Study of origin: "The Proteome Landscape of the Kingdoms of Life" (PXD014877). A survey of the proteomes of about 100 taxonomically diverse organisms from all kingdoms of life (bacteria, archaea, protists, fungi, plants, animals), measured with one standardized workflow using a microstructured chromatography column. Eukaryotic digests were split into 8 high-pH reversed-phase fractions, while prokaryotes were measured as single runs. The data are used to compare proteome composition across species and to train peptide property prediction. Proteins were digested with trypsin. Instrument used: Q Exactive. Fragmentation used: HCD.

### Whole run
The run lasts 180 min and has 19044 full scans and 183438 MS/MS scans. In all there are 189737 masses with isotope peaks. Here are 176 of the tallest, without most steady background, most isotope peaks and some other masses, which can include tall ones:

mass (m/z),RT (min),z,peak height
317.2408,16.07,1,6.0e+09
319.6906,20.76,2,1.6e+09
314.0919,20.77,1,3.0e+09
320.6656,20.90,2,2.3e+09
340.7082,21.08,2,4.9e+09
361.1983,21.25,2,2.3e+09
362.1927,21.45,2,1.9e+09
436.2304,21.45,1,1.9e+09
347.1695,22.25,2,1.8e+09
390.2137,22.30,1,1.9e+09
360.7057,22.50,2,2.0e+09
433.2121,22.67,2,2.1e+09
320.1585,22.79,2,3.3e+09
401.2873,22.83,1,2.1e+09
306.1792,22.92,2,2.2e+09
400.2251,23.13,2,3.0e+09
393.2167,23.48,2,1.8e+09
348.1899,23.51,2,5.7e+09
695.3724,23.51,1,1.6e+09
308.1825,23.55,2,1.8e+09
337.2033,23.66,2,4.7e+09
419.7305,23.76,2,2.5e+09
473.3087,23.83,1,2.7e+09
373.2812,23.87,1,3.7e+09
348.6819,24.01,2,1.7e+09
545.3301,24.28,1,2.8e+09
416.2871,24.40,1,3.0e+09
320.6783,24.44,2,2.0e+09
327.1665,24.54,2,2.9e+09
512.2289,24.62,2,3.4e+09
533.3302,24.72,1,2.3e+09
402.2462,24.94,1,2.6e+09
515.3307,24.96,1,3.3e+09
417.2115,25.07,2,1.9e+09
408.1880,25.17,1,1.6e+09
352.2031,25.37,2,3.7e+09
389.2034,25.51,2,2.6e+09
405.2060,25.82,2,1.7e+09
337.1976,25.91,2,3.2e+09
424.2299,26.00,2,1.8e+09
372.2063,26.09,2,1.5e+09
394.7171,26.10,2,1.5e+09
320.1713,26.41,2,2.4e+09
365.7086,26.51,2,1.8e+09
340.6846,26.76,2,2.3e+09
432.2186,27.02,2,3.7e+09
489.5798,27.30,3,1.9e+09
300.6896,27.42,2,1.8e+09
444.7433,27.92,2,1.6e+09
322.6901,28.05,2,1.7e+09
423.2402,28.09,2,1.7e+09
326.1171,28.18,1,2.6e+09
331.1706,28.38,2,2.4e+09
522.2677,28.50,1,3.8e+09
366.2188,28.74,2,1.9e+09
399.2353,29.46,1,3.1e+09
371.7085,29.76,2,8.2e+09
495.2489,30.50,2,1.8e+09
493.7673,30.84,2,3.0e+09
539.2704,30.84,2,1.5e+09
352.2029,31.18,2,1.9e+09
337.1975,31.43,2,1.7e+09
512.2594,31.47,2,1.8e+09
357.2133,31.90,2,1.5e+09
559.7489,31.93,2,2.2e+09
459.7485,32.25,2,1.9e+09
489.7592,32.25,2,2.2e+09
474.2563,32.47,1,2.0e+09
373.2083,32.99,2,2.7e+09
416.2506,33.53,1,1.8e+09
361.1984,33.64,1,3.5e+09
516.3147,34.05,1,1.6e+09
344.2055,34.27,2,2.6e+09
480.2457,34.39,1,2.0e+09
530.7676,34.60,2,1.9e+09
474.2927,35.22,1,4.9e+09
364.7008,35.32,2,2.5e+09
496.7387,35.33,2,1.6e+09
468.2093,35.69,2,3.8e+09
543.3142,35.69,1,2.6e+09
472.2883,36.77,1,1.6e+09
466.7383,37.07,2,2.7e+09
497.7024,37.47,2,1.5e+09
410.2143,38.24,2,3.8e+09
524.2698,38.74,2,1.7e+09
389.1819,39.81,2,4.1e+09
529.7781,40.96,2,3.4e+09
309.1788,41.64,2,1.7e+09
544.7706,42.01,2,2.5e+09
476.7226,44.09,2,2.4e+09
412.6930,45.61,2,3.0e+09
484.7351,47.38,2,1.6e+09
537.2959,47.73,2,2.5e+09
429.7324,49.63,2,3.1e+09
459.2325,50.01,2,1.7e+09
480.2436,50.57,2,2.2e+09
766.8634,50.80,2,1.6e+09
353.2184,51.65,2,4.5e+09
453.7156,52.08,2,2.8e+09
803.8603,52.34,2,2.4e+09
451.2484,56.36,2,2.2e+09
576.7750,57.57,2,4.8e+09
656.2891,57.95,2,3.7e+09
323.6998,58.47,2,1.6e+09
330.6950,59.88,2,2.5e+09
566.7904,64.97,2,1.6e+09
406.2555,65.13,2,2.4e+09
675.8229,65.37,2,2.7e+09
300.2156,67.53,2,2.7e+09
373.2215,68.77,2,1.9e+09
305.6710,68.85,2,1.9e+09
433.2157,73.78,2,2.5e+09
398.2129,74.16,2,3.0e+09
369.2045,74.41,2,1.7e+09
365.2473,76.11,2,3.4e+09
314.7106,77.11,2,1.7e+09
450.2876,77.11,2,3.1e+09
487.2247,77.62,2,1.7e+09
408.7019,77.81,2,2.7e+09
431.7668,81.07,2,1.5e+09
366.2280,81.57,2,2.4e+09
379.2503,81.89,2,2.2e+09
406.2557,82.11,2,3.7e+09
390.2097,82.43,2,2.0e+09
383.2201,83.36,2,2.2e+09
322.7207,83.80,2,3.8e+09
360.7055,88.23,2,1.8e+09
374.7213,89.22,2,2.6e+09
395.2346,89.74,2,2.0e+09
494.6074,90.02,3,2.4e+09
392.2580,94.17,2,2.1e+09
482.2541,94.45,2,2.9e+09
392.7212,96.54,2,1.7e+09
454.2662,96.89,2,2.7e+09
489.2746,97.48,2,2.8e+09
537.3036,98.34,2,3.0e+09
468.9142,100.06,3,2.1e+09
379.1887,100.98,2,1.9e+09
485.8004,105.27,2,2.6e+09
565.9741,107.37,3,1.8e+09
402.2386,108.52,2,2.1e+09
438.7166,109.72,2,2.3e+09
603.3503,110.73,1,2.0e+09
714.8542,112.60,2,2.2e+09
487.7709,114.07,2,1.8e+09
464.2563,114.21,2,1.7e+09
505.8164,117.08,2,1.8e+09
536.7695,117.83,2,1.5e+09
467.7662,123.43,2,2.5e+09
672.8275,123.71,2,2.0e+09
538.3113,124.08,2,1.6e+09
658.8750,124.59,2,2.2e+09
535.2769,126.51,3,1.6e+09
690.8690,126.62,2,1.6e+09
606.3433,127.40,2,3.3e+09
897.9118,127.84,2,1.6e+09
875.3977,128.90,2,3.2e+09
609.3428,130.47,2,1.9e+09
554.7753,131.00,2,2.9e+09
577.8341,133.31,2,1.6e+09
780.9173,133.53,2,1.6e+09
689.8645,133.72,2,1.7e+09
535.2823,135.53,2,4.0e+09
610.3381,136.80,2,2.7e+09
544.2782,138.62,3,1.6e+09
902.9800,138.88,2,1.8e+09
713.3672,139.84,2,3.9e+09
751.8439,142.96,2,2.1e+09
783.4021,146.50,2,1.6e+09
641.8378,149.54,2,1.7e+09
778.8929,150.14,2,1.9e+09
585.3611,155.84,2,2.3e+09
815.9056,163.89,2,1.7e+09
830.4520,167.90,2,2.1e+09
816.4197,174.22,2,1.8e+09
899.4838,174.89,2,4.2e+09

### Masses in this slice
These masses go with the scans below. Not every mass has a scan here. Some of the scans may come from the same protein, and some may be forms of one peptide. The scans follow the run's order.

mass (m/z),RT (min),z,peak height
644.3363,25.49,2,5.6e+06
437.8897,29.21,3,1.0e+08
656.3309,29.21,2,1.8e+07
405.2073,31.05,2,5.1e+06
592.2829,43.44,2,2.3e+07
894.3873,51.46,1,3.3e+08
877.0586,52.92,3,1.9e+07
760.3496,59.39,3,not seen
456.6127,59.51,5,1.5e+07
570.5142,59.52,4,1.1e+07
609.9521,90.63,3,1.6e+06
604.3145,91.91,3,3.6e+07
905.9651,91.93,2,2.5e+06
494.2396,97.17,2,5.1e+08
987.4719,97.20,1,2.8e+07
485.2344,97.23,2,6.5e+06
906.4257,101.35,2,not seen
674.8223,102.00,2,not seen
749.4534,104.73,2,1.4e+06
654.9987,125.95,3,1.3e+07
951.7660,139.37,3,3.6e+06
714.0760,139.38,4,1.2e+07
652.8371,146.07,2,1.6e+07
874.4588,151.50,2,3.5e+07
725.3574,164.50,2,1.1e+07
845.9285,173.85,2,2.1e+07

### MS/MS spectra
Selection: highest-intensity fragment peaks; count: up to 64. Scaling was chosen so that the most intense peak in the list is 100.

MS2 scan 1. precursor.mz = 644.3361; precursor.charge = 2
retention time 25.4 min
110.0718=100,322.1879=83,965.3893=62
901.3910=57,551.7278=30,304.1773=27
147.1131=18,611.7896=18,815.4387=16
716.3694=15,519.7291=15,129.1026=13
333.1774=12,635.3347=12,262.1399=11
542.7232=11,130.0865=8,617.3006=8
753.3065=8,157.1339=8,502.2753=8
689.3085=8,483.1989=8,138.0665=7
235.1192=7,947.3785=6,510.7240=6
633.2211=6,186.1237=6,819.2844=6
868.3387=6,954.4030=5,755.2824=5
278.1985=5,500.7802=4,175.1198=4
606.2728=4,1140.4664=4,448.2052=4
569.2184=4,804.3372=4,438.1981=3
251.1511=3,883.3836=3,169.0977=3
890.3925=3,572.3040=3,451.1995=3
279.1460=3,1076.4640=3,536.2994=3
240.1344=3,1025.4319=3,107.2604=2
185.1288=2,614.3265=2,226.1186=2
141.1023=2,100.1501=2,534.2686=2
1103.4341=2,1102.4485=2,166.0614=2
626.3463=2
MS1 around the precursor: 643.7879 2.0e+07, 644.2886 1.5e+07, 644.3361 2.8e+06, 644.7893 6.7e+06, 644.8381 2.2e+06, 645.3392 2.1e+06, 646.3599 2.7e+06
Proposed peptide: ESAK[+57.0215]VVDQAQR
Estimated confidence: low
From: Actin-related protein 3 (ACTR3, Q90WD0) (or a close relative), if the peptide is right
Ions assigned: 175.12 = y1, 502.28 = y4, 617.30 = y5, 716.37 = y6, 815.44 = y7, 500.78 = y8 2+, 536.30 = y9 2+, 572.30 = b5, 635.33 = precursor-H2O 2+

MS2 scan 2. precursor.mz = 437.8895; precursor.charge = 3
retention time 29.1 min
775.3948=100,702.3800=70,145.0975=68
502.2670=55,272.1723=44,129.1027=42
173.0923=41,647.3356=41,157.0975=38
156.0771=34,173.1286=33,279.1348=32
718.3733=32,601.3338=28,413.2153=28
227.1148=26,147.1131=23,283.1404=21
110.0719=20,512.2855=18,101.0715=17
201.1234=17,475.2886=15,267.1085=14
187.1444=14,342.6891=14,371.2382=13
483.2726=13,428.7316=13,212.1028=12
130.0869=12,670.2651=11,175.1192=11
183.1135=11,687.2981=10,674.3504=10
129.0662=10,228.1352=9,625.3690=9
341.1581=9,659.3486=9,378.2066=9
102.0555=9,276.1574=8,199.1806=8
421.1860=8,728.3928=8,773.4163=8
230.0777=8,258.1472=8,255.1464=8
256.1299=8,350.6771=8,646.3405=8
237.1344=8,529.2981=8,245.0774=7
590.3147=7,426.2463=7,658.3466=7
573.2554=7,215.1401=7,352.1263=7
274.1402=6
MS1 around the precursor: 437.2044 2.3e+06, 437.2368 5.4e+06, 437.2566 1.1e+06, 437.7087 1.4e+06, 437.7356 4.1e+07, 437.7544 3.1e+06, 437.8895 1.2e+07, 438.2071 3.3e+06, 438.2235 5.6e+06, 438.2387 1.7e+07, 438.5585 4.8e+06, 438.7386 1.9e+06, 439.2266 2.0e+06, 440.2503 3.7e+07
Proposed peptide: KDEEANLVHEK
Estimated confidence: high
From: Kinesin light chain (KLC2, A0A8V0Z790)
Ions assigned: 147.11 = y1, 276.16 = y2, 413.22 = y3, 512.29 = y4, 625.37 = y5, 573.26 = b5, 687.30 = b6, 129.10 = y1-H2O, 130.09 = y1-NH3, 258.15 = y2-H2O, 670.27 = b6-NH3, 102.06 = Imm-E, 110.07 = Imm-H

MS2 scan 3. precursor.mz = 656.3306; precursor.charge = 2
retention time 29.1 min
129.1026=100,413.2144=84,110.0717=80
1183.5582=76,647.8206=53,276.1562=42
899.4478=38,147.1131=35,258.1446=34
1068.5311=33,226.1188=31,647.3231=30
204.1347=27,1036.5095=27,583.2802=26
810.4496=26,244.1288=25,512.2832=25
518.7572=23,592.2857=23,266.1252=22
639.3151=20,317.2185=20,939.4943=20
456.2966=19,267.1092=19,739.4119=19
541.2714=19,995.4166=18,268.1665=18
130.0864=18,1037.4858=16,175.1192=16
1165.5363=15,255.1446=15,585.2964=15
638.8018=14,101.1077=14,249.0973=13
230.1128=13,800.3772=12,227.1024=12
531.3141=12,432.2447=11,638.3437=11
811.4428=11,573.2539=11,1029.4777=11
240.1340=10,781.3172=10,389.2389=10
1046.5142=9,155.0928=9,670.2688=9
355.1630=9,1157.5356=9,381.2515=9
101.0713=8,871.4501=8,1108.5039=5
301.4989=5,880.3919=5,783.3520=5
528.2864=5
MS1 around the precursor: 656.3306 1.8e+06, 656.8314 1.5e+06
Same neutral mass as scan 2, at another charge and at about the same time. Shared peaks include scan 2's b5, y1, y2, y3 and y4.
Proposed peptide: KDEEANLVHEK
Estimated confidence: very high
From: Kinesin light chain (KLC2, A0A8V0Z790)
Ions assigned: 147.11 = y1, 276.16 = y2, 413.21 = y3, 512.28 = y4, 739.41 = y6, 810.45 = y7, 939.49 = y8, 1068.53 = y9, 1183.56 = y10, 592.29 = y10 2+, 244.13 = b2, 573.25 = b5, 800.38 = b7, 899.45 = b8, 1036.51 = b9, 518.76 = b9 2+, 1165.54 = b10, 583.28 = b10 2+, 129.10 = y1-H2O, 130.09 = y1-NH3, 258.14 = y2-H2O, 226.12 = b2-H2O, 227.10 = b2-NH3, 355.16 = b3-H2O, 670.27 = b6-NH3, 783.35 = b7-NH3, 101.11 = a1, 871.45 = a8, 647.32 = precursor-H2O 2+, 647.82 = precursor-NH3 2+, 249.10 = internal-HE-H2O, 267.11 = internal-HE, 110.07 = Imm-H

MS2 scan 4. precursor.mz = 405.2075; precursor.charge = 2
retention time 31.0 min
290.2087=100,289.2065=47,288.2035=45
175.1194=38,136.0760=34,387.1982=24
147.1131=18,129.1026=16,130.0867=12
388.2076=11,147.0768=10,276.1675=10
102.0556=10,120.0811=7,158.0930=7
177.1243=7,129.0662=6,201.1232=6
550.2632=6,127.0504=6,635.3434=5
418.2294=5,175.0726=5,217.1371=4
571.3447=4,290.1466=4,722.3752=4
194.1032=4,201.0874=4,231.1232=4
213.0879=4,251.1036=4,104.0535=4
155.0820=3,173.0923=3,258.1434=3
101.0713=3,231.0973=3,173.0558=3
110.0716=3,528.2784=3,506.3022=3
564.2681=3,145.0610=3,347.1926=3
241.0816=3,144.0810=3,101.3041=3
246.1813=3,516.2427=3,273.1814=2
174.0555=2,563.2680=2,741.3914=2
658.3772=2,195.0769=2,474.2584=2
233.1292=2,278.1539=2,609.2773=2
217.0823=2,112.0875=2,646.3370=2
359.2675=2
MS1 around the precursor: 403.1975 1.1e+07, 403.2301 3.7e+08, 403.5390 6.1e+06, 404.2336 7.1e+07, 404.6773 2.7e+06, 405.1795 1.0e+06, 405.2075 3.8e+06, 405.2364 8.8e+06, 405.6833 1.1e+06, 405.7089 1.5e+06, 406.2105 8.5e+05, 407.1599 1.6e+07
Proposed peptide: SSEM[+15.9949]LVK
Estimated confidence: high
From: Kinesin light chain (KLC2, A0A8V0Z790)
Ions assigned: 147.11 = y1, 246.18 = y2, 359.27 = y3, 506.30 = y4, 635.34 = y5, 722.38 = y6, 175.07 = b2, 129.10 = y1-H2O, 130.09 = y1-NH3, 571.34 = y5-CH4SO, 658.38 = y6-CH4SO, 147.08 = a2, 102.06 = Imm-E, 104.05 = Imm-M

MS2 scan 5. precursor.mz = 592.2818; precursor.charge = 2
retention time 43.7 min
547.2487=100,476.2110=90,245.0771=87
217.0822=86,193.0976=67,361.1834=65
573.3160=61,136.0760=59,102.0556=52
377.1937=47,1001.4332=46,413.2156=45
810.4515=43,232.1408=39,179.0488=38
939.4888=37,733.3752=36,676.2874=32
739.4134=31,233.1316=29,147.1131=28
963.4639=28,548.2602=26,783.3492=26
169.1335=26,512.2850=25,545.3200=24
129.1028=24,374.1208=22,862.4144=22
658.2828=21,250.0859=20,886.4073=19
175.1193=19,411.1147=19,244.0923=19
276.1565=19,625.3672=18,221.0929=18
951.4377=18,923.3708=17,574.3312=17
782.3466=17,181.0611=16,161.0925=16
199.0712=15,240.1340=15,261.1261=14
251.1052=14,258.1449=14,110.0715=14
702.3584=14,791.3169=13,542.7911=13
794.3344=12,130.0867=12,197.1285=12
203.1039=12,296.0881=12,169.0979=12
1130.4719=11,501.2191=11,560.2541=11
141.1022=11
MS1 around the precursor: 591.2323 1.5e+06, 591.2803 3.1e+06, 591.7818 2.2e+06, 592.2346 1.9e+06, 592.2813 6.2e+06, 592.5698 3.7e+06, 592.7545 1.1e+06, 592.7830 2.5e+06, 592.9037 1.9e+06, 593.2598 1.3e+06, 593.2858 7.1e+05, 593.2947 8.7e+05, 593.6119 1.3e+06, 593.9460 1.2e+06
Compared with scan 3, this peptide measures about 128.10 Da lighter. Shared peaks include that scan's y1, y2, y3, y4, y6, y7 and y8.
Proposed peptide: DEEANLVHEK
Estimated confidence: very high
From: Kinesin light chain (KLC2, A0A8V0Z790)
Ions assigned: 147.11 = y1, 276.16 = y2, 413.22 = y3, 512.29 = y4, 625.37 = y5, 739.41 = y6, 810.45 = y7, 939.49 = y8, 245.08 = b2, 374.12 = b3, 129.10 = y1-H2O, 130.09 = y1-NH3, 258.14 = y2-H2O, 217.08 = a2, 102.06 = Imm-E, 110.07 = Imm-H

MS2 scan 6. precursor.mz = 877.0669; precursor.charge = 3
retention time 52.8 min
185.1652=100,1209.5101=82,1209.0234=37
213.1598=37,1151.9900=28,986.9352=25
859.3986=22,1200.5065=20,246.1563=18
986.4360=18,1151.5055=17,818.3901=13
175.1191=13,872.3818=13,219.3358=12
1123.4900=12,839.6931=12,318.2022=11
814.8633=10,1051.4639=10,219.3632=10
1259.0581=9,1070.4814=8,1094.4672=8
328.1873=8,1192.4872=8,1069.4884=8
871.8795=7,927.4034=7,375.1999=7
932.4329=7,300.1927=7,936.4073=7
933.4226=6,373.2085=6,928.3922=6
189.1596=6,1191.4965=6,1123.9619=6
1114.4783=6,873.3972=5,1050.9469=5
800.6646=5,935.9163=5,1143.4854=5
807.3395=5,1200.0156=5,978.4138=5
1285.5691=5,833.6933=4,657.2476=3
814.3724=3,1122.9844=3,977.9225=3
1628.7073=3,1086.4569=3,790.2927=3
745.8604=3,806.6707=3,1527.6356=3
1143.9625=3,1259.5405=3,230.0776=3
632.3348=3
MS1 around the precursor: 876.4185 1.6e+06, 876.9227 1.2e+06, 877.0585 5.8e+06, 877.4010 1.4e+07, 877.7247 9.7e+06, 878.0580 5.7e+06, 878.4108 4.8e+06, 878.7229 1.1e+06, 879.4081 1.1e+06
Proposed peptide: no peptide assigned

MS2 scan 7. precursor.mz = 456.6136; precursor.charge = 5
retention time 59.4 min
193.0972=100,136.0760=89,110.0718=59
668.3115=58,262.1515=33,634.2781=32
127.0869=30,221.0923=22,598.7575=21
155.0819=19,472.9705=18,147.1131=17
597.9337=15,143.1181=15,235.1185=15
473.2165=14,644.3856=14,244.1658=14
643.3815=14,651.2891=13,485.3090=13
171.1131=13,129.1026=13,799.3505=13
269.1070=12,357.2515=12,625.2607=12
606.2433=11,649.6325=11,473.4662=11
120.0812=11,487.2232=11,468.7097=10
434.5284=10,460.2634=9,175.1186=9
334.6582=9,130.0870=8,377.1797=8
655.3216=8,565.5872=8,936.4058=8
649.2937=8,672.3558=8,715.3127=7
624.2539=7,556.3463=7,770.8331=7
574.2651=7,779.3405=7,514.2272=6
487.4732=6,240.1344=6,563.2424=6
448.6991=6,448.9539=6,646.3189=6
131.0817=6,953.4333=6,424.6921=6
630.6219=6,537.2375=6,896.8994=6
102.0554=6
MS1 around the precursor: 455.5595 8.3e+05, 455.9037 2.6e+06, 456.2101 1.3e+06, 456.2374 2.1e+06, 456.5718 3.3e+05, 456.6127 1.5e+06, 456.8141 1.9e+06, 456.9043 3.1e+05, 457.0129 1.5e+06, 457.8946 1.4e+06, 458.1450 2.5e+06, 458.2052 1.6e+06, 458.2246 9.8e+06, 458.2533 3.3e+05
Proposed peptide: GYLGPPHQGAPMHHMPGHDSR
Estimated confidence: very high
From: Cleavage stimulation factor subunit 2 (CSTF2, A0A8V0YX48)
Ions assigned: 175.12 = y1, 262.15 = y2, 377.18 = y3, 668.31 = y6, 334.66 = y6 2+, 799.35 = y7, 936.41 = y8, 468.71 = y8 2+, 537.24 = y9 2+, 651.29 = y11 2+, 434.53 = y11 3+, 715.31 = y13 2+, 779.34 = y14 2+, 565.59 = y15 3+, 597.93 = y16 3+, 649.29 = y18 3+, 221.09 = b2, 770.83 = y14-NH3 2+, 193.10 = a2, 127.09 = internal-GP-CO, 143.12 = internal-LG-CO, 155.08 = internal-GP, 171.11 = internal-LG, 235.12 = internal-PH, 269.11 = internal-MH, 110.07 = Imm-H, 136.08 = Imm-Y, 649.63 = y18 3+ isotope

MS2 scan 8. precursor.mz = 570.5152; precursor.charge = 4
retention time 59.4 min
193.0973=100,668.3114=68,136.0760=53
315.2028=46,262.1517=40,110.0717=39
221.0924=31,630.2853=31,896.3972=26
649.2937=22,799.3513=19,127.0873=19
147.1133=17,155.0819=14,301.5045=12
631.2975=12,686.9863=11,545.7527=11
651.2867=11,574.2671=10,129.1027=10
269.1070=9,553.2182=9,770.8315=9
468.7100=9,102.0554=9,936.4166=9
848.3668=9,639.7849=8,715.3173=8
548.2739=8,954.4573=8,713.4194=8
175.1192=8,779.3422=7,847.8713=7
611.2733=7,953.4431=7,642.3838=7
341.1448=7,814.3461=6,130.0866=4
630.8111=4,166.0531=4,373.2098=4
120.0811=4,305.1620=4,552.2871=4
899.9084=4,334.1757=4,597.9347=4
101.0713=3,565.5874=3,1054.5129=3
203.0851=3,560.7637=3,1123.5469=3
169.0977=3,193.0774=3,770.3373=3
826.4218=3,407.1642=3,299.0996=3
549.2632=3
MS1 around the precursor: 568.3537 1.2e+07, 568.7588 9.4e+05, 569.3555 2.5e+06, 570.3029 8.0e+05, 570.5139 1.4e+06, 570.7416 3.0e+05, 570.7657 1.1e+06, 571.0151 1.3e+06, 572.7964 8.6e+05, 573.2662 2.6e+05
The same neutral mass as scan 7, in a different charge state and at about the same time. The peaks in common include that scan's y8, y8 2+, y11 2+, y13 2+, y14 2+, y15 3+, y16 3+ and y18 3+.
Proposed peptide: GYLGPPHQGAPMHHMPGHDSR
Estimated confidence: very high
From: Cleavage stimulation factor subunit 2 (CSTF2, A0A8V0YX48)
Ions assigned: 175.12 = y1, 262.15 = y2, 668.31 = y6, 799.35 = y7, 936.42 = y8, 468.71 = y8 2+, 651.29 = y11 2+, 715.32 = y13 2+, 779.34 = y14 2+, 847.87 = y15 2+, 565.59 = y15 3+, 896.40 = y16 2+, 597.93 = y16 3+, 630.29 = y17 3+, 649.29 = y18 3+, 686.99 = y19 3+, 221.09 = b2, 334.18 = b3, 770.34 = y14-H2O 2+, 770.83 = y14-NH3 2+, 203.09 = b2-H2O, 193.10 = a2, 127.09 = internal-GP-CO, 155.08 = internal-GP, 169.10 = internal-AP, 269.11 = internal-MH, 407.16 = internal-PGHD, 101.07 = Imm-Q, 110.07 = Imm-H, 136.08 = Imm-Y, 848.37 = y15 2+ isotope

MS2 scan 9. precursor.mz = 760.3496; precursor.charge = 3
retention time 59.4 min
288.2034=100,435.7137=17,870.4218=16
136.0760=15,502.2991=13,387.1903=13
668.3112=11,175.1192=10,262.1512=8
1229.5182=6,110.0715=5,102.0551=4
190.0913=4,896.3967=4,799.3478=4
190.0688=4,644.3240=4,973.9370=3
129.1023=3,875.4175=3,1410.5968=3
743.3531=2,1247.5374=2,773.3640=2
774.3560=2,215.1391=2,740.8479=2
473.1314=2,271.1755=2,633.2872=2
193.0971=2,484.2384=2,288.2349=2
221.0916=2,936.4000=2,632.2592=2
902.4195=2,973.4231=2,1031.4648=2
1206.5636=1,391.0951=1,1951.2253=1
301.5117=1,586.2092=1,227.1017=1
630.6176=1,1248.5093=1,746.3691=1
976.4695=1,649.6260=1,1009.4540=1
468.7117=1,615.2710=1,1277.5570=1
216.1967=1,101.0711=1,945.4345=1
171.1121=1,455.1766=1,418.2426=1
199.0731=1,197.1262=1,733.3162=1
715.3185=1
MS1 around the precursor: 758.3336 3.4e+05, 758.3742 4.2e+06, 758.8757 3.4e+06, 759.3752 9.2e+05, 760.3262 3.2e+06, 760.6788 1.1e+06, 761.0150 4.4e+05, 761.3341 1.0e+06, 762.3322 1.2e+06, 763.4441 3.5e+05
The same neutral mass as scan 7, in a different charge state and at about the same time. Recurring here: that scan's b2, y1, y2, y6, y7, y8, y8 2+ and y13 2+.
Proposed peptide: GYLGPPHQGAPMHHMPGHDSR
Estimated confidence: very high
From: Cleavage stimulation factor subunit 2 (CSTF2, A0A8V0YX48)
Ions assigned: 175.12 = y1, 262.15 = y2, 668.31 = y6, 799.35 = y7, 936.40 = y8, 468.71 = y8 2+, 715.32 = y13 2+, 896.40 = y16 2+, 973.42 = y18 2+, 221.09 = b2, 1206.56 = b12, 740.85 = b14 2+, 1009.45 = b19 2+, 193.10 = a2, 101.07 = Imm-Q, 110.07 = Imm-H, 136.08 = Imm-Y

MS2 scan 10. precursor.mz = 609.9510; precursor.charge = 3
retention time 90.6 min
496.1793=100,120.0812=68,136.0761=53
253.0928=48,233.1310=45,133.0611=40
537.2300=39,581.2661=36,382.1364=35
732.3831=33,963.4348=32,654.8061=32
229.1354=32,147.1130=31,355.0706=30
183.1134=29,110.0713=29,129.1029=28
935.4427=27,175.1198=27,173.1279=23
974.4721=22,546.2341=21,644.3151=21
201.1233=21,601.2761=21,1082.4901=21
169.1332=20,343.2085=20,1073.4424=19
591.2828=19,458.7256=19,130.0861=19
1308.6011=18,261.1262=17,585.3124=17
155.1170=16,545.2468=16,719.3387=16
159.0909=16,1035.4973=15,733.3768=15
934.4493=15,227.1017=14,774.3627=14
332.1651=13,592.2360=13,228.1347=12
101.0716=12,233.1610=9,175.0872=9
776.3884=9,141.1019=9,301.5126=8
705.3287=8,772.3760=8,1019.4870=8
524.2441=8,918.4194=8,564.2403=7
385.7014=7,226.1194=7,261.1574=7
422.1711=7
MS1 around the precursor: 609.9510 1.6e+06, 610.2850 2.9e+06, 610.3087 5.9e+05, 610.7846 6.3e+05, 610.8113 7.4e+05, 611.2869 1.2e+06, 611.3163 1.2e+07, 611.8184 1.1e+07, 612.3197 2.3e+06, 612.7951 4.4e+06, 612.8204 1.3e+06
Proposed peptide: M[+15.9949]LASTPEFYQVC[+57.0215]HTK
Estimated confidence: very high
From: Actin-related protein 3 (ACTR3, Q90WD0) (or a close relative)
Ions assigned: 147.11 = y1, 545.25 = y4, 644.32 = y5, 772.38 = y6, 935.44 = y7, 1082.49 = y8, 1308.60 = y10, 654.81 = y10 2+, 705.33 = y11 2+, 261.13 = b2, 332.17 = b3, 129.10 = y1-H2O, 130.09 = y1-NH3, 918.42 = y7-NH3, 233.13 = a2, 537.23 = internal-PEFY, 101.07 = Imm-Q, 110.07 = Imm-H, 120.08 = Imm-F, 136.08 = Imm-Y

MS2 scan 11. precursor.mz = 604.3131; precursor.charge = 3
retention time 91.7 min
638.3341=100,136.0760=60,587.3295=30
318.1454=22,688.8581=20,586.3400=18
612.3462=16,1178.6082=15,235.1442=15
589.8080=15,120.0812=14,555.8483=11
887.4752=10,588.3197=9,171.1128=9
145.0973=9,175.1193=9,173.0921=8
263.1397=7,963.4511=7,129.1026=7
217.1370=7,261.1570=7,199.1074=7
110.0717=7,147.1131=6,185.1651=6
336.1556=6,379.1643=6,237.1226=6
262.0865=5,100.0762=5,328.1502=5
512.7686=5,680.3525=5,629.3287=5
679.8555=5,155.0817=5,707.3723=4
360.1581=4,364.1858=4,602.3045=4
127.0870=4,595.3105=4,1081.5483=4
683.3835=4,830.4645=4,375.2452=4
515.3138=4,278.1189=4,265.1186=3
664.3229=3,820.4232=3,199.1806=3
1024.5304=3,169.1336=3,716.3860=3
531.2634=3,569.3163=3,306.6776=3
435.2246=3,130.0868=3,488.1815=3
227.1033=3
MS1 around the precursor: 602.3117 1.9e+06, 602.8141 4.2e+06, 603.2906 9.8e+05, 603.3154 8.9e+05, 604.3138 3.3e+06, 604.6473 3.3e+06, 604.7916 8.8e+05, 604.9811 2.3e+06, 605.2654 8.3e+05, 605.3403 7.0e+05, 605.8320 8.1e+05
Proposed peptide: ATYVTPPGHGFAPGPVSR
Estimated confidence: very high
From: Gcp-like domain-containing protein (LOC121108714, A0A8V0WZH1)
Ions assigned: 175.12 = y1, 612.35 = y6, 306.68 = y6 2+, 683.38 = y7, 887.48 = y9, 1024.53 = y10, 512.77 = y10 2+, 1081.55 = y11, 1178.61 = y12, 589.81 = y12 2+, 638.33 = y13 2+, 688.86 = y14 2+, 173.09 = b2, 336.16 = b3, 435.22 = b4, 629.33 = y13-H2O 2+, 679.86 = y14-H2O 2+, 155.08 = b2-H2O, 318.15 = b3-H2O, 145.10 = a2, 171.11 = internal-TP-CO, 199.11 = internal-TP, 235.14 = internal-YV-CO, 237.12 = internal-TY-CO, 263.14 = internal-YV, 265.12 = internal-TY, 364.19 = internal-TYV, 110.07 = Imm-H, 120.08 = Imm-F, 136.08 = Imm-Y, 680.35 = y14-H2O 2+ isotope

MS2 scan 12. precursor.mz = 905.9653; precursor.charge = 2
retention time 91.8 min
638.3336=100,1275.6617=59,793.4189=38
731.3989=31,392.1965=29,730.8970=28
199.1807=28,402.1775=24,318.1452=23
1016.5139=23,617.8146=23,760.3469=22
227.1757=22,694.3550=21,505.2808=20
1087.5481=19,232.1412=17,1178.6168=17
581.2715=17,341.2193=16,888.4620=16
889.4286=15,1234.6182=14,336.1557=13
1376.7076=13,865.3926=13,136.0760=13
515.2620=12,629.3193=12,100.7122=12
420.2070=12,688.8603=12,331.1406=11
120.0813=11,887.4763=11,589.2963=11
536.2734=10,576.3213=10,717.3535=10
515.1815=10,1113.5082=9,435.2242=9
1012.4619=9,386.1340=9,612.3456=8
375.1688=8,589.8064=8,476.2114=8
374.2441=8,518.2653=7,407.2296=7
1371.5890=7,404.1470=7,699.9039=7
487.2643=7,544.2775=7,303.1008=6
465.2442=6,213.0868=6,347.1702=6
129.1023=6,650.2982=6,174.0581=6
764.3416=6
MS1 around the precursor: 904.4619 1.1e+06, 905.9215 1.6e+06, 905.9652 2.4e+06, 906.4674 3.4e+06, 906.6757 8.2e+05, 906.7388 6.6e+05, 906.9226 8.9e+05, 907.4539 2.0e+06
Same neutral mass as scan 11, in a different charge state and at about the same time. The peaks in common include that scan's b3, b4, y6, y9, y12, y12 2+, y13 2+ and y14 2+.
Proposed peptide: ATYVTPPGHGFAPGPVSR
Estimated confidence: high
From: Gcp-like domain-containing protein (LOC121108714, A0A8V0WZH1)
Ions assigned: 612.35 = y6, 887.48 = y9, 1178.62 = y12, 589.81 = y12 2+, 1275.66 = y13, 638.33 = y13 2+, 1376.71 = y14, 688.86 = y14 2+, 336.16 = b3, 435.22 = b4, 536.27 = b5, 318.15 = b3-H2O, 518.27 = b5-H2O, 407.23 = a4, 120.08 = Imm-F, 136.08 = Imm-Y

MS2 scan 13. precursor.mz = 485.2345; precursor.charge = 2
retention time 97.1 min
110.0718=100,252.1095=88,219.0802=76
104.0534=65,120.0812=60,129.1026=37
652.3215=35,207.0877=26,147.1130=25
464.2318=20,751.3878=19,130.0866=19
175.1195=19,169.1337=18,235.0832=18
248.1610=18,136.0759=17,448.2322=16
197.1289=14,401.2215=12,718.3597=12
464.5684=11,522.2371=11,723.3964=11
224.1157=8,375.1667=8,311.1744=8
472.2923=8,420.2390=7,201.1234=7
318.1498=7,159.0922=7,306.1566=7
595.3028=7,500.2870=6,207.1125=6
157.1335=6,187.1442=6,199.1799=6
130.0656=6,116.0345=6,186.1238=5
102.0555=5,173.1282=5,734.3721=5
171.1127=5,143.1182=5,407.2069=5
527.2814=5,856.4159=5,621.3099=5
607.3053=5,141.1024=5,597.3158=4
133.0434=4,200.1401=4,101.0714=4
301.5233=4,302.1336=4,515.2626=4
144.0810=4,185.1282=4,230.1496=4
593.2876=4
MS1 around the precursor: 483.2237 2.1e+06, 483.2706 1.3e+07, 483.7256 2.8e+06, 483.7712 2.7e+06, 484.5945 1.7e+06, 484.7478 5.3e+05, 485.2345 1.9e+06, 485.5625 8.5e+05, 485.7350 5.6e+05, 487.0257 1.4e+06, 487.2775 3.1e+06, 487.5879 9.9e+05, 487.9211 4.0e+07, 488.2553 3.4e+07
Proposed peptide: HNPVFGVMS[-18.0106]
Estimated confidence: high
From: Actin-related protein 3 (ACTR3, Q90WD0) (or a close relative)
Ions assigned: 219.08 = y2, 318.15 = y3, 375.17 = y4, 522.24 = y5, 621.31 = y6, 718.36 = y7, 252.11 = b2, 448.23 = b4, 595.30 = b5, 652.32 = b6, 751.39 = b7, 235.08 = b2-NH3, 734.37 = b7-NH3, 224.12 = a2, 420.24 = a4, 723.40 = a7, 169.13 = internal-PV-CO, 197.13 = internal-PV, 311.17 = internal-NPV, 401.22 = internal-PVFG, 500.29 = internal-PVFGV, 104.05 = Imm-M, 110.07 = Imm-H, 120.08 = Imm-F

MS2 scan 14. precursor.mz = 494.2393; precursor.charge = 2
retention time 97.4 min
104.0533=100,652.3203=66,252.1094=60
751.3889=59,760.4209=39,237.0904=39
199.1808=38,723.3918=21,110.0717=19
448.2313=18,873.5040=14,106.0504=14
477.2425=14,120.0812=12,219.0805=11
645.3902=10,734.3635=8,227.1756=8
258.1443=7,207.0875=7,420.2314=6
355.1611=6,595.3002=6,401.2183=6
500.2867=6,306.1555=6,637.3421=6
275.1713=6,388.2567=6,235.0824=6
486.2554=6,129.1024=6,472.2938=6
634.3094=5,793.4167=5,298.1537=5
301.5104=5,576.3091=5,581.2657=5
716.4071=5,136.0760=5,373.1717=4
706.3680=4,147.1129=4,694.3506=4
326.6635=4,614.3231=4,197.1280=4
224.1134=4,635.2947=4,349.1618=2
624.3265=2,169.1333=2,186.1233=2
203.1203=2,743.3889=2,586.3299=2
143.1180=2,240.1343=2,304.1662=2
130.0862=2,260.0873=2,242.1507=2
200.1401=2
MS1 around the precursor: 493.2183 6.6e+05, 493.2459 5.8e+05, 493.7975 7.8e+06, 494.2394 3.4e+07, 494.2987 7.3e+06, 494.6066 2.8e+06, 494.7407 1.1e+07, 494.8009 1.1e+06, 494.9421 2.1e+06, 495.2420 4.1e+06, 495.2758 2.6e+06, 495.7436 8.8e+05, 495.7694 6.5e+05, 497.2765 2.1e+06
Against scan 13, the neutral mass is about 18.01 Da heavier. The peaks in common include that scan's b2, b4, b5, b6 and b7. Moved by the same mass: that scan's y2 to 237.09.
Proposed peptide: HNPVFGVMS
Estimated confidence: very high
From: Actin-related protein 3 (ACTR3, Q90WD0) (or a close relative)
Ions assigned: 106.05 = y1, 237.09 = y2, 252.11 = b2, 349.16 = b3, 448.23 = b4, 595.30 = b5, 298.15 = b5 2+, 652.32 = b6, 326.66 = b6 2+, 751.39 = b7, 219.08 = y2-H2O, 235.08 = b2-NH3, 634.31 = b6-H2O, 635.29 = b6-NH3, 734.36 = b7-NH3, 224.11 = a2, 624.33 = a6, 723.39 = a7, 169.13 = internal-PV-CO, 197.13 = internal-PV, 304.17 = internal-VFG, 401.22 = internal-PVFG, 500.29 = internal-PVFGV, 104.05 = Imm-M, 110.07 = Imm-H, 120.08 = Imm-F

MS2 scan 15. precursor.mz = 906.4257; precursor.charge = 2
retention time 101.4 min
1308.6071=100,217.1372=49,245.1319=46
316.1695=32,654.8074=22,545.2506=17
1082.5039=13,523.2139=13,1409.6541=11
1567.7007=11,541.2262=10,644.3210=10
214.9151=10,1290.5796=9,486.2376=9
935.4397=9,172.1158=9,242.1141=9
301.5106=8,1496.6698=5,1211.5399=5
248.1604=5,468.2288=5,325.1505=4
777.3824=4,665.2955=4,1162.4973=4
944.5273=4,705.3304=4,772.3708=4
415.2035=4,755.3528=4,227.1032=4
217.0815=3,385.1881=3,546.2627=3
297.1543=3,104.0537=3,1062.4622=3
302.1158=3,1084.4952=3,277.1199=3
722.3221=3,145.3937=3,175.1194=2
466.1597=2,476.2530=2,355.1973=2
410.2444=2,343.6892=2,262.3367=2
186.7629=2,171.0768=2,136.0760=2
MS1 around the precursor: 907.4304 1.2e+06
Compared with scan 10, this peptide measures about 15.99 Da lighter. The peaks in common include that scan's y4, y5, y6, y7, y8, y10, y10 2+ and y11 2+. Moved by the same mass: that scan's b2 to 245.13, b3 to 316.17.
Proposed peptide: MLASTPEFYQVC[+57.0215]HTK
Estimated confidence: very high
From: Actin-related protein 3 (ACTR3, Q90WD0) (or a close relative)
Ions assigned: 248.16 = y2, 545.25 = y4, 644.32 = y5, 772.37 = y6, 935.44 = y7, 468.23 = y7 2+, 1082.50 = y8, 1211.54 = y9, 1308.61 = y10, 654.81 = y10 2+, 1409.65 = y11, 705.33 = y11 2+, 1496.67 = y12, 245.13 = b2, 316.17 = b3, 755.35 = y6-NH3, 1290.58 = y10-H2O, 385.19 = b4-H2O, 486.24 = b5-H2O, 217.14 = a2, 227.10 = internal-PE, 277.12 = internal-EF, 665.30 = internal-PEFYQ, 104.05 = Imm-M, 136.08 = Imm-Y

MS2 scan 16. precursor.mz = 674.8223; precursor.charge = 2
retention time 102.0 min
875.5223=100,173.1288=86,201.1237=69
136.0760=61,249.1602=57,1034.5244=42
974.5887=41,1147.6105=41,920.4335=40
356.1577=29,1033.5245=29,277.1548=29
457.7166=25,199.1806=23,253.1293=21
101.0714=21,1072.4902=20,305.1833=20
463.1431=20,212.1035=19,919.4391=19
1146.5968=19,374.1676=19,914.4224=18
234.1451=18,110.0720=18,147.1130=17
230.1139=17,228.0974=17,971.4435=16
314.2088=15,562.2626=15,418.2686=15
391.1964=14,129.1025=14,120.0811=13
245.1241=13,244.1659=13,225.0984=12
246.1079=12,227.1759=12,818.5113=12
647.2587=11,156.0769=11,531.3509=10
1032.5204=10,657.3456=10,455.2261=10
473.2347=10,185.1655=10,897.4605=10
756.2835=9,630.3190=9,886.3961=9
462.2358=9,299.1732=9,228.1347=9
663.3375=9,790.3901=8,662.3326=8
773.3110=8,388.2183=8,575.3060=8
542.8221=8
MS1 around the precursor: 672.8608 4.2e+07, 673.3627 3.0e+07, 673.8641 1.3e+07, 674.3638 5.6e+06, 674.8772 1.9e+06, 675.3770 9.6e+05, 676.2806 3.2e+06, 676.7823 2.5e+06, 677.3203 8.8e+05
Proposed peptide: LYTGPGLAIHC[+57.0215]M[+15.9949]
Estimated confidence: low
From: BUB3-interacting and GLEBS motif-containing protein ZNF207 (ZNF207, O43670, Homo sapiens), if the peptide is right
Ions assigned: 463.14 = y3, 647.26 = y5, 914.42 = y8, 457.72 = y8 2+, 971.44 = y9, 1072.49 = y10, 277.15 = b2, 249.16 = a2, 212.10 = internal-GPG, 110.07 = Imm-H, 136.08 = Imm-Y

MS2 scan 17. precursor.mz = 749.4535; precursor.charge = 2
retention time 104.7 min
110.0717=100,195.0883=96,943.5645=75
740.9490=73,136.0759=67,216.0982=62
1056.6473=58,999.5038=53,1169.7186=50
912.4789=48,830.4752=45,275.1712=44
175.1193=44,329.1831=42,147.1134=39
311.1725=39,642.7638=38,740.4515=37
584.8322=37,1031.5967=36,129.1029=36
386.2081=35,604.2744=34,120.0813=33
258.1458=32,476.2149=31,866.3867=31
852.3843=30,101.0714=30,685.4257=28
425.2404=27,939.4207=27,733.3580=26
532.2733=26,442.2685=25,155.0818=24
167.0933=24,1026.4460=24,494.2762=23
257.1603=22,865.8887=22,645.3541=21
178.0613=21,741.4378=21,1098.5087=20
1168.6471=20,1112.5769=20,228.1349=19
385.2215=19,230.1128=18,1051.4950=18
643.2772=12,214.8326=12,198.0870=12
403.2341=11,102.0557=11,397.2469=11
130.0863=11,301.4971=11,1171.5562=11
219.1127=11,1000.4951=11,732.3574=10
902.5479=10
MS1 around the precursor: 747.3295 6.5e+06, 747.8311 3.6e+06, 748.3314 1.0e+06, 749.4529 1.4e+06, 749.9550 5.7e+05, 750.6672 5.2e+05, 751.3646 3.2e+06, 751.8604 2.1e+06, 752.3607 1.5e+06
Proposed peptide: QSILILK[+57.0215]EQIQK
Estimated confidence: moderate
From: Cleavage stimulation factor subunit 2 (CSTF2, A0A8V0YX48) (or a close relative), if the peptide is right
Ions assigned: 147.11 = y1, 275.17 = y2, 645.35 = y5, 830.48 = y6, 943.56 = y7, 1056.65 = y8, 1169.72 = y9, 685.43 = y11 2+, 216.10 = b2, 329.18 = b3, 442.27 = b4, 129.10 = y1-H2O, 130.09 = y1-NH3, 257.16 = y2-H2O, 258.15 = y2-NH3, 198.09 = b2-H2O, 311.17 = b3-H2O, 425.24 = b4-NH3, 101.07 = a1, 740.45 = precursor-H2O 2+, 740.95 = precursor-NH3 2+, 102.06 = Imm-E

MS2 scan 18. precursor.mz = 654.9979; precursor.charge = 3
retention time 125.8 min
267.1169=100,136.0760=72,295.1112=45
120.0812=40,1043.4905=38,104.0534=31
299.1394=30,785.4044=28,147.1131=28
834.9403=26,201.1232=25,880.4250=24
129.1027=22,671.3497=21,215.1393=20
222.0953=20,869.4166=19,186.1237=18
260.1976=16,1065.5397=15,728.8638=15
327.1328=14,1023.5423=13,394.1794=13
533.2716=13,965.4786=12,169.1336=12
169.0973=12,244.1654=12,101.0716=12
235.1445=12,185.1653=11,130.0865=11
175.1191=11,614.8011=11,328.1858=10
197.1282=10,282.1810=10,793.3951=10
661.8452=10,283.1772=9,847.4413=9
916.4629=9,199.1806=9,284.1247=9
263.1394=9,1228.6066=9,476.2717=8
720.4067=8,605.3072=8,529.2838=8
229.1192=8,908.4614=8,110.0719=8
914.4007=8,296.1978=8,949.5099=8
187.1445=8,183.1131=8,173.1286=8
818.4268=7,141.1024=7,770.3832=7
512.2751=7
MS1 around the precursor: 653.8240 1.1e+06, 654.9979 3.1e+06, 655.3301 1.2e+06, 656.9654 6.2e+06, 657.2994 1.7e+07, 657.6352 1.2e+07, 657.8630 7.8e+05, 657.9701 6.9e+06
Proposed peptide: MYVLDLK[+57.0215]YSTSESEIK
Estimated confidence: high
From: Protein disulfide-isomerase A4 (RCJMB04_13l7, Q5ZK20)
Ions assigned: 147.11 = y1, 260.20 = y2, 476.27 = y4, 793.40 = y7, 880.43 = y8, 1043.49 = y9, 1228.61 = y10, 614.80 = y10 2+, 671.35 = y11 2+, 728.86 = y12 2+, 785.40 = y13 2+, 834.94 = y14 2+, 916.46 = y15 2+, 295.11 = b2, 394.18 = b3, 129.10 = y1-H2O, 130.09 = y1-NH3, 1065.54 = b8-H2O, 533.27 = b8-H2O 2+, 267.12 = a2, 201.12 = internal-LD-CO, 229.12 = internal-LD, 235.14 = internal-YV-CO, 263.14 = internal-YV, 328.19 = internal-VLD, 104.05 = Imm-M, 136.08 = Imm-Y

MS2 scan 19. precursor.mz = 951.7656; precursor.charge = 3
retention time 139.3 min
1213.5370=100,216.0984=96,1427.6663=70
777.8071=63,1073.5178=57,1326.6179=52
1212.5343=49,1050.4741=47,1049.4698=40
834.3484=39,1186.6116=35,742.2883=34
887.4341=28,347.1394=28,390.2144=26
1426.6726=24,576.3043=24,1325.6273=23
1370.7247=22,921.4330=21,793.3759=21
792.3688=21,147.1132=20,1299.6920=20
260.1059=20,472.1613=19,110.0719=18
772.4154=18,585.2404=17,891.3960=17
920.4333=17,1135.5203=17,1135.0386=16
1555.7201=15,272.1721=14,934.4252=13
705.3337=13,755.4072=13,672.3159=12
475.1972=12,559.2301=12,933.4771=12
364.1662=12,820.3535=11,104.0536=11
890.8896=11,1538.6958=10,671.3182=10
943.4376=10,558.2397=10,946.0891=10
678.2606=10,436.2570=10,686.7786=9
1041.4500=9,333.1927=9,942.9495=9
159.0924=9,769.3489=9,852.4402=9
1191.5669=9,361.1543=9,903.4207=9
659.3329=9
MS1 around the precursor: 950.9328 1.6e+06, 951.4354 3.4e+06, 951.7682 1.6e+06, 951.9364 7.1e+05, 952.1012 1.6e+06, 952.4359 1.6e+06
Proposed peptide: SSC[+57.0215]HIC[+57.0215]TAADDHQALIWDIQQMPR
Estimated confidence: high
From: DDB1- and CUL4-associated factor 7 (DCAF7, P61962, Homo sapiens)
Ions assigned: 272.17 = y2, 659.33 = y5, 772.42 = y6, 887.43 = y7, 1073.52 = y8, 1186.61 = y9, 1299.69 = y10, 1370.72 = y11, 1135.04 = y19 2+, 1191.57 = y20 2+, 472.16 = b4, 585.24 = b5, 678.26 = b12 2+, 742.29 = b13 2+, 777.81 = b14 2+, 834.35 = b15 2+, 890.89 = b16 2+, 1041.45 = b18 2+, 946.09 = precursor-NH3 3+, 104.05 = Imm-M, 110.07 = Imm-H, 159.09 = Imm-W, 891.40 = b16 2+ isotope

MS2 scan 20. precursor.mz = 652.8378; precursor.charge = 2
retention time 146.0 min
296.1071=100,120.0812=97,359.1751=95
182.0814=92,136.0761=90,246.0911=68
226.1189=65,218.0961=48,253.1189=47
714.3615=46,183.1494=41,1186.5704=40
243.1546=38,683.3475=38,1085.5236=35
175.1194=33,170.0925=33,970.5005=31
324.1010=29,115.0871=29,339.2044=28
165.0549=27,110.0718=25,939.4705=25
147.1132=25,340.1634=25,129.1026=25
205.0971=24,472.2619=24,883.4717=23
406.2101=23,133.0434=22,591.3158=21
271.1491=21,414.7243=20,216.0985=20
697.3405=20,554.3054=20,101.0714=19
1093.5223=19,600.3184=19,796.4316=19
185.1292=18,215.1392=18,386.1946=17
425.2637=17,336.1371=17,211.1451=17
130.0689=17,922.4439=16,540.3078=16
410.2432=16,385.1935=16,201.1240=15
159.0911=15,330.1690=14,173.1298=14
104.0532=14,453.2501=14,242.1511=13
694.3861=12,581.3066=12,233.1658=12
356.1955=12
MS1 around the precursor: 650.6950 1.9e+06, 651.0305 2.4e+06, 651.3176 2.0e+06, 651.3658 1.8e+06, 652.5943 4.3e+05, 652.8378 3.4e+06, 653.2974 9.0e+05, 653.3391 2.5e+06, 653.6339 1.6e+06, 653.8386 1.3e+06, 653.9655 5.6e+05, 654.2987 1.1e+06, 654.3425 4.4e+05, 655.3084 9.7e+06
Proposed peptide: NMLLQNPQLAY
Estimated confidence: very high
From: Cleavage stimulation factor subunit 2 (CSTF2, A0A8V0YX48) (or a close relative)
Ions assigned: 182.08 = y1, 253.12 = y2, 591.32 = y5, 246.09 = b2, 359.18 = b3, 472.26 = b4, 600.32 = b5, 714.36 = b6, 939.47 = b8, 697.34 = b6-NH3, 922.44 = b8-NH3, 218.10 = a2, 339.20 = internal-PQL, 340.16 = internal-QNP, 356.20 = internal-LQN, 410.24 = internal-PQLA, 101.07 = Imm-Q, 104.05 = Imm-M, 136.08 = Imm-Y

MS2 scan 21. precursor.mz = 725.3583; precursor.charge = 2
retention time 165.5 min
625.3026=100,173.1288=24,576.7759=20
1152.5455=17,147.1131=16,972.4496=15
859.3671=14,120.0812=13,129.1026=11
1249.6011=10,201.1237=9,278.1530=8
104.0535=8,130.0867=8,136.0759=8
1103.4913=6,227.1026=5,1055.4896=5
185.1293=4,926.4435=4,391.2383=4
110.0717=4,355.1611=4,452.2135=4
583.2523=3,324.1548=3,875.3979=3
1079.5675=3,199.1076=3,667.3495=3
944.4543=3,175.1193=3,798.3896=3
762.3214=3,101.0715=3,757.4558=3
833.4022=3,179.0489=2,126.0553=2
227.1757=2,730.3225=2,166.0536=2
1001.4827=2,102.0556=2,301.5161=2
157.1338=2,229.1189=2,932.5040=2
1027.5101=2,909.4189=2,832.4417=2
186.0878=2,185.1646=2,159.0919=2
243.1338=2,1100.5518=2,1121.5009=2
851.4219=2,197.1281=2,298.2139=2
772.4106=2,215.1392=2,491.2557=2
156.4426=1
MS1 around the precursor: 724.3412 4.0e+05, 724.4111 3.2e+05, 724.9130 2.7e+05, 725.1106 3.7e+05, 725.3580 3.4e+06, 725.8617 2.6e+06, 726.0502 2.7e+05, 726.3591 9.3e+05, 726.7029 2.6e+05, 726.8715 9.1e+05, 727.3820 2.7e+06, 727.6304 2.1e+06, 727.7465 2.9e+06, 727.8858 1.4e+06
Proposed peptide: SLPPEQMFELMK
Estimated confidence: very high
From: Cleavage stimulation factor subunit 2 (CSTF2, A0A8V0YX48) (or a close relative)
Ions assigned: 147.11 = y1, 278.15 = y2, 391.24 = y3, 667.35 = y5, 798.39 = y6, 926.44 = y7, 1055.49 = y8, 1152.55 = y9, 576.78 = y9 2+, 1249.60 = y10, 625.30 = y10 2+, 201.12 = b2, 129.10 = y1-H2O, 130.09 = y1-NH3, 909.42 = y7-NH3, 173.13 = a2, 199.11 = internal-PE-CO, 215.14 = internal-EL-CO, 227.10 = internal-PE, 243.13 = internal-EL, 324.15 = internal-PPE, 355.16 = internal-PEQ, 452.21 = internal-PPEQ, 583.25 = internal-PPEQM, 730.32 = internal-PPEQMF, 101.07 = Imm-Q, 102.06 = Imm-E, 104.05 = Imm-M, 120.08 = Imm-F

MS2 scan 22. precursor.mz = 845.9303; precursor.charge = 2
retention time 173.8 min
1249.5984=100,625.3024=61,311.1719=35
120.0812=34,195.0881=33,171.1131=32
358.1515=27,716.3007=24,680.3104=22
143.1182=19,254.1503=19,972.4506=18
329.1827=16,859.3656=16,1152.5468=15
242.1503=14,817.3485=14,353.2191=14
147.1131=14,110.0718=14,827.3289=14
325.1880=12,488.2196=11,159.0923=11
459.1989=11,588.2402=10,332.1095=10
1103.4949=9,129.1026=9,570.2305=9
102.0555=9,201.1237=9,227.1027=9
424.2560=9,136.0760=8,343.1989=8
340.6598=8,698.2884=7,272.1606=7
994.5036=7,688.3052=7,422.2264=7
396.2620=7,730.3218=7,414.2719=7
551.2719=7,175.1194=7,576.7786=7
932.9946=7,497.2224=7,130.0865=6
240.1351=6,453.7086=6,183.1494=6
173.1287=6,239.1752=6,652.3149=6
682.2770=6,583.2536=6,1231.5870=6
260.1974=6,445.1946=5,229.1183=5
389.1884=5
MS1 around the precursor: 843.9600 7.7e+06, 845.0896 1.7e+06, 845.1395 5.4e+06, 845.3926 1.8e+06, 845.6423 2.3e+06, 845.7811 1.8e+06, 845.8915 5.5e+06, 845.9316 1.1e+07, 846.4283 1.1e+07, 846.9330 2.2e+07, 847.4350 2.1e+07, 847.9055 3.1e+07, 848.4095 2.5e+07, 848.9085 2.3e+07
Compared with scan 21, the neutral mass is about 241.14 Da heavier. The peaks in common include scan 21's y1, y9, y9 2+, y10 and y10 2+.
Proposed peptide: AVASLPPEQMFELMK
Estimated confidence: high
From: Cleavage stimulation factor subunit 2 (CSTF2, A0A8V0YX48) (or a close relative)
Ions assigned: 147.11 = y1, 1152.55 = y9, 576.78 = y9 2+, 1249.60 = y10, 625.30 = y10 2+, 171.11 = b2, 242.15 = b3, 329.18 = b4, 129.10 = y1-H2O, 130.09 = y1-NH3, 1231.59 = y10-H2O, 311.17 = b4-H2O, 424.26 = b5-H2O, 143.12 = a2, 173.13 = internal-SL-CO, 201.12 = internal-SL, 227.10 = internal-PE, 254.15 = internal-ASL-H2O, 272.16 = internal-ASL, 583.25 = internal-PPEQM, 730.32 = internal-PPEQMF, 102.06 = Imm-E, 120.08 = Imm-F

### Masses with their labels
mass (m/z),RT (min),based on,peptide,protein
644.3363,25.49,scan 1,ESAK[+57.0215]VVDQAQR (only a guess),"ACTR3 (or a close relative), if the peptide is right"
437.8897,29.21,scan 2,KDEEANLVHEK,KLC2
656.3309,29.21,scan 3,KDEEANLVHEK,KLC2
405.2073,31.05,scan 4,SSEM[+15.9949]LVK,KLC2
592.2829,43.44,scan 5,DEEANLVHEK,KLC2
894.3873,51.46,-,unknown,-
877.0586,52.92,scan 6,unknown,-
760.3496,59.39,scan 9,GYLGPPHQGAPMHHMPGHDSR,CSTF2
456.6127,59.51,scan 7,GYLGPPHQGAPMHHMPGHDSR,CSTF2
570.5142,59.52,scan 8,GYLGPPHQGAPMHHMPGHDSR,CSTF2
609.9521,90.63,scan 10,M[+15.9949]LASTPEFYQVC[+57.0215]HTK,ACTR3 (or a close relative)
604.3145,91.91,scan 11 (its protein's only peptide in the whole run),ATYVTPPGHGFAPGPVSR,Gcp-like domain-containing protein (A0A8V0WZH1) (rests on one peptide)
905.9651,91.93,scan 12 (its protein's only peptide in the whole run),ATYVTPPGHGFAPGPVSR,Gcp-like domain-containing protein (A0A8V0WZH1) (rests on one peptide)
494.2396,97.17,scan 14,HNPVFGVMS,ACTR3 (or a close relative)
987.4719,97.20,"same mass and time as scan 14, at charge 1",HNPVFGVMS,ACTR3 (or a close relative)
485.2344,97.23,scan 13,HNPVFGVMS[-18.0106],ACTR3 (or a close relative)
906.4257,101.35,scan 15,MLASTPEFYQVC[+57.0215]HTK,ACTR3 (or a close relative)
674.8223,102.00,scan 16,LYTGPGLAIHC[+57.0215]M[+15.9949] (uncertain),"ZNF207, if the peptide is right"
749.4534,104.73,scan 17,QSILILK[+57.0215]EQIQK (uncertain),"CSTF2 (or a close relative), if the peptide is right"
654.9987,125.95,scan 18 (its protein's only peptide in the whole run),MYVLDLK[+57.0215]YSTSESEIK,Protein disulfide-isomerase A4 (Q5ZK20) (rests on one peptide)
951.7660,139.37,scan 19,SSC[+57.0215]HIC[+57.0215]TAADDHQALIWDIQQMPR,DCAF7
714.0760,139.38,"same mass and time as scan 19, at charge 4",SSC[+57.0215]HIC[+57.0215]TAADDHQALIWDIQQMPR,DCAF7
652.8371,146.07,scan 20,NMLLQNPQLAY,CSTF2 (or a close relative)
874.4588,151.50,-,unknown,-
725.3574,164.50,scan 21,SLPPEQMFELMK,CSTF2 (or a close relative)
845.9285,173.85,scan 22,AVASLPPEQMFELMK,CSTF2 (or a close relative)

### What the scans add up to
- Scans 2, 3, 4 and 5: 3 peptides of Kinesin light chain (KLC2, A0A8V0Z790). These scans cover residues 54-64 and 565-571 of its 633 residues.
- Scans 7, 8, 9, 20, 21 and 22: 4 peptides of Cleavage stimulation factor subunit 2 (CSTF2, A0A8V0YX48). These scans cover residues 131-145, 160-170 and 369-389 of its 593 residues. 3 of the peptides could also come from a close relative. Scan 17 may belong here too.
- Scans 10, 13, 14 and 15: 2 peptides of Actin-related protein 3 (ACTR3, Q90WD0). These scans cover residues 383-397 and 410-418 of its 418 residues. Each could also come from a close relative. Scan 1 may belong here too.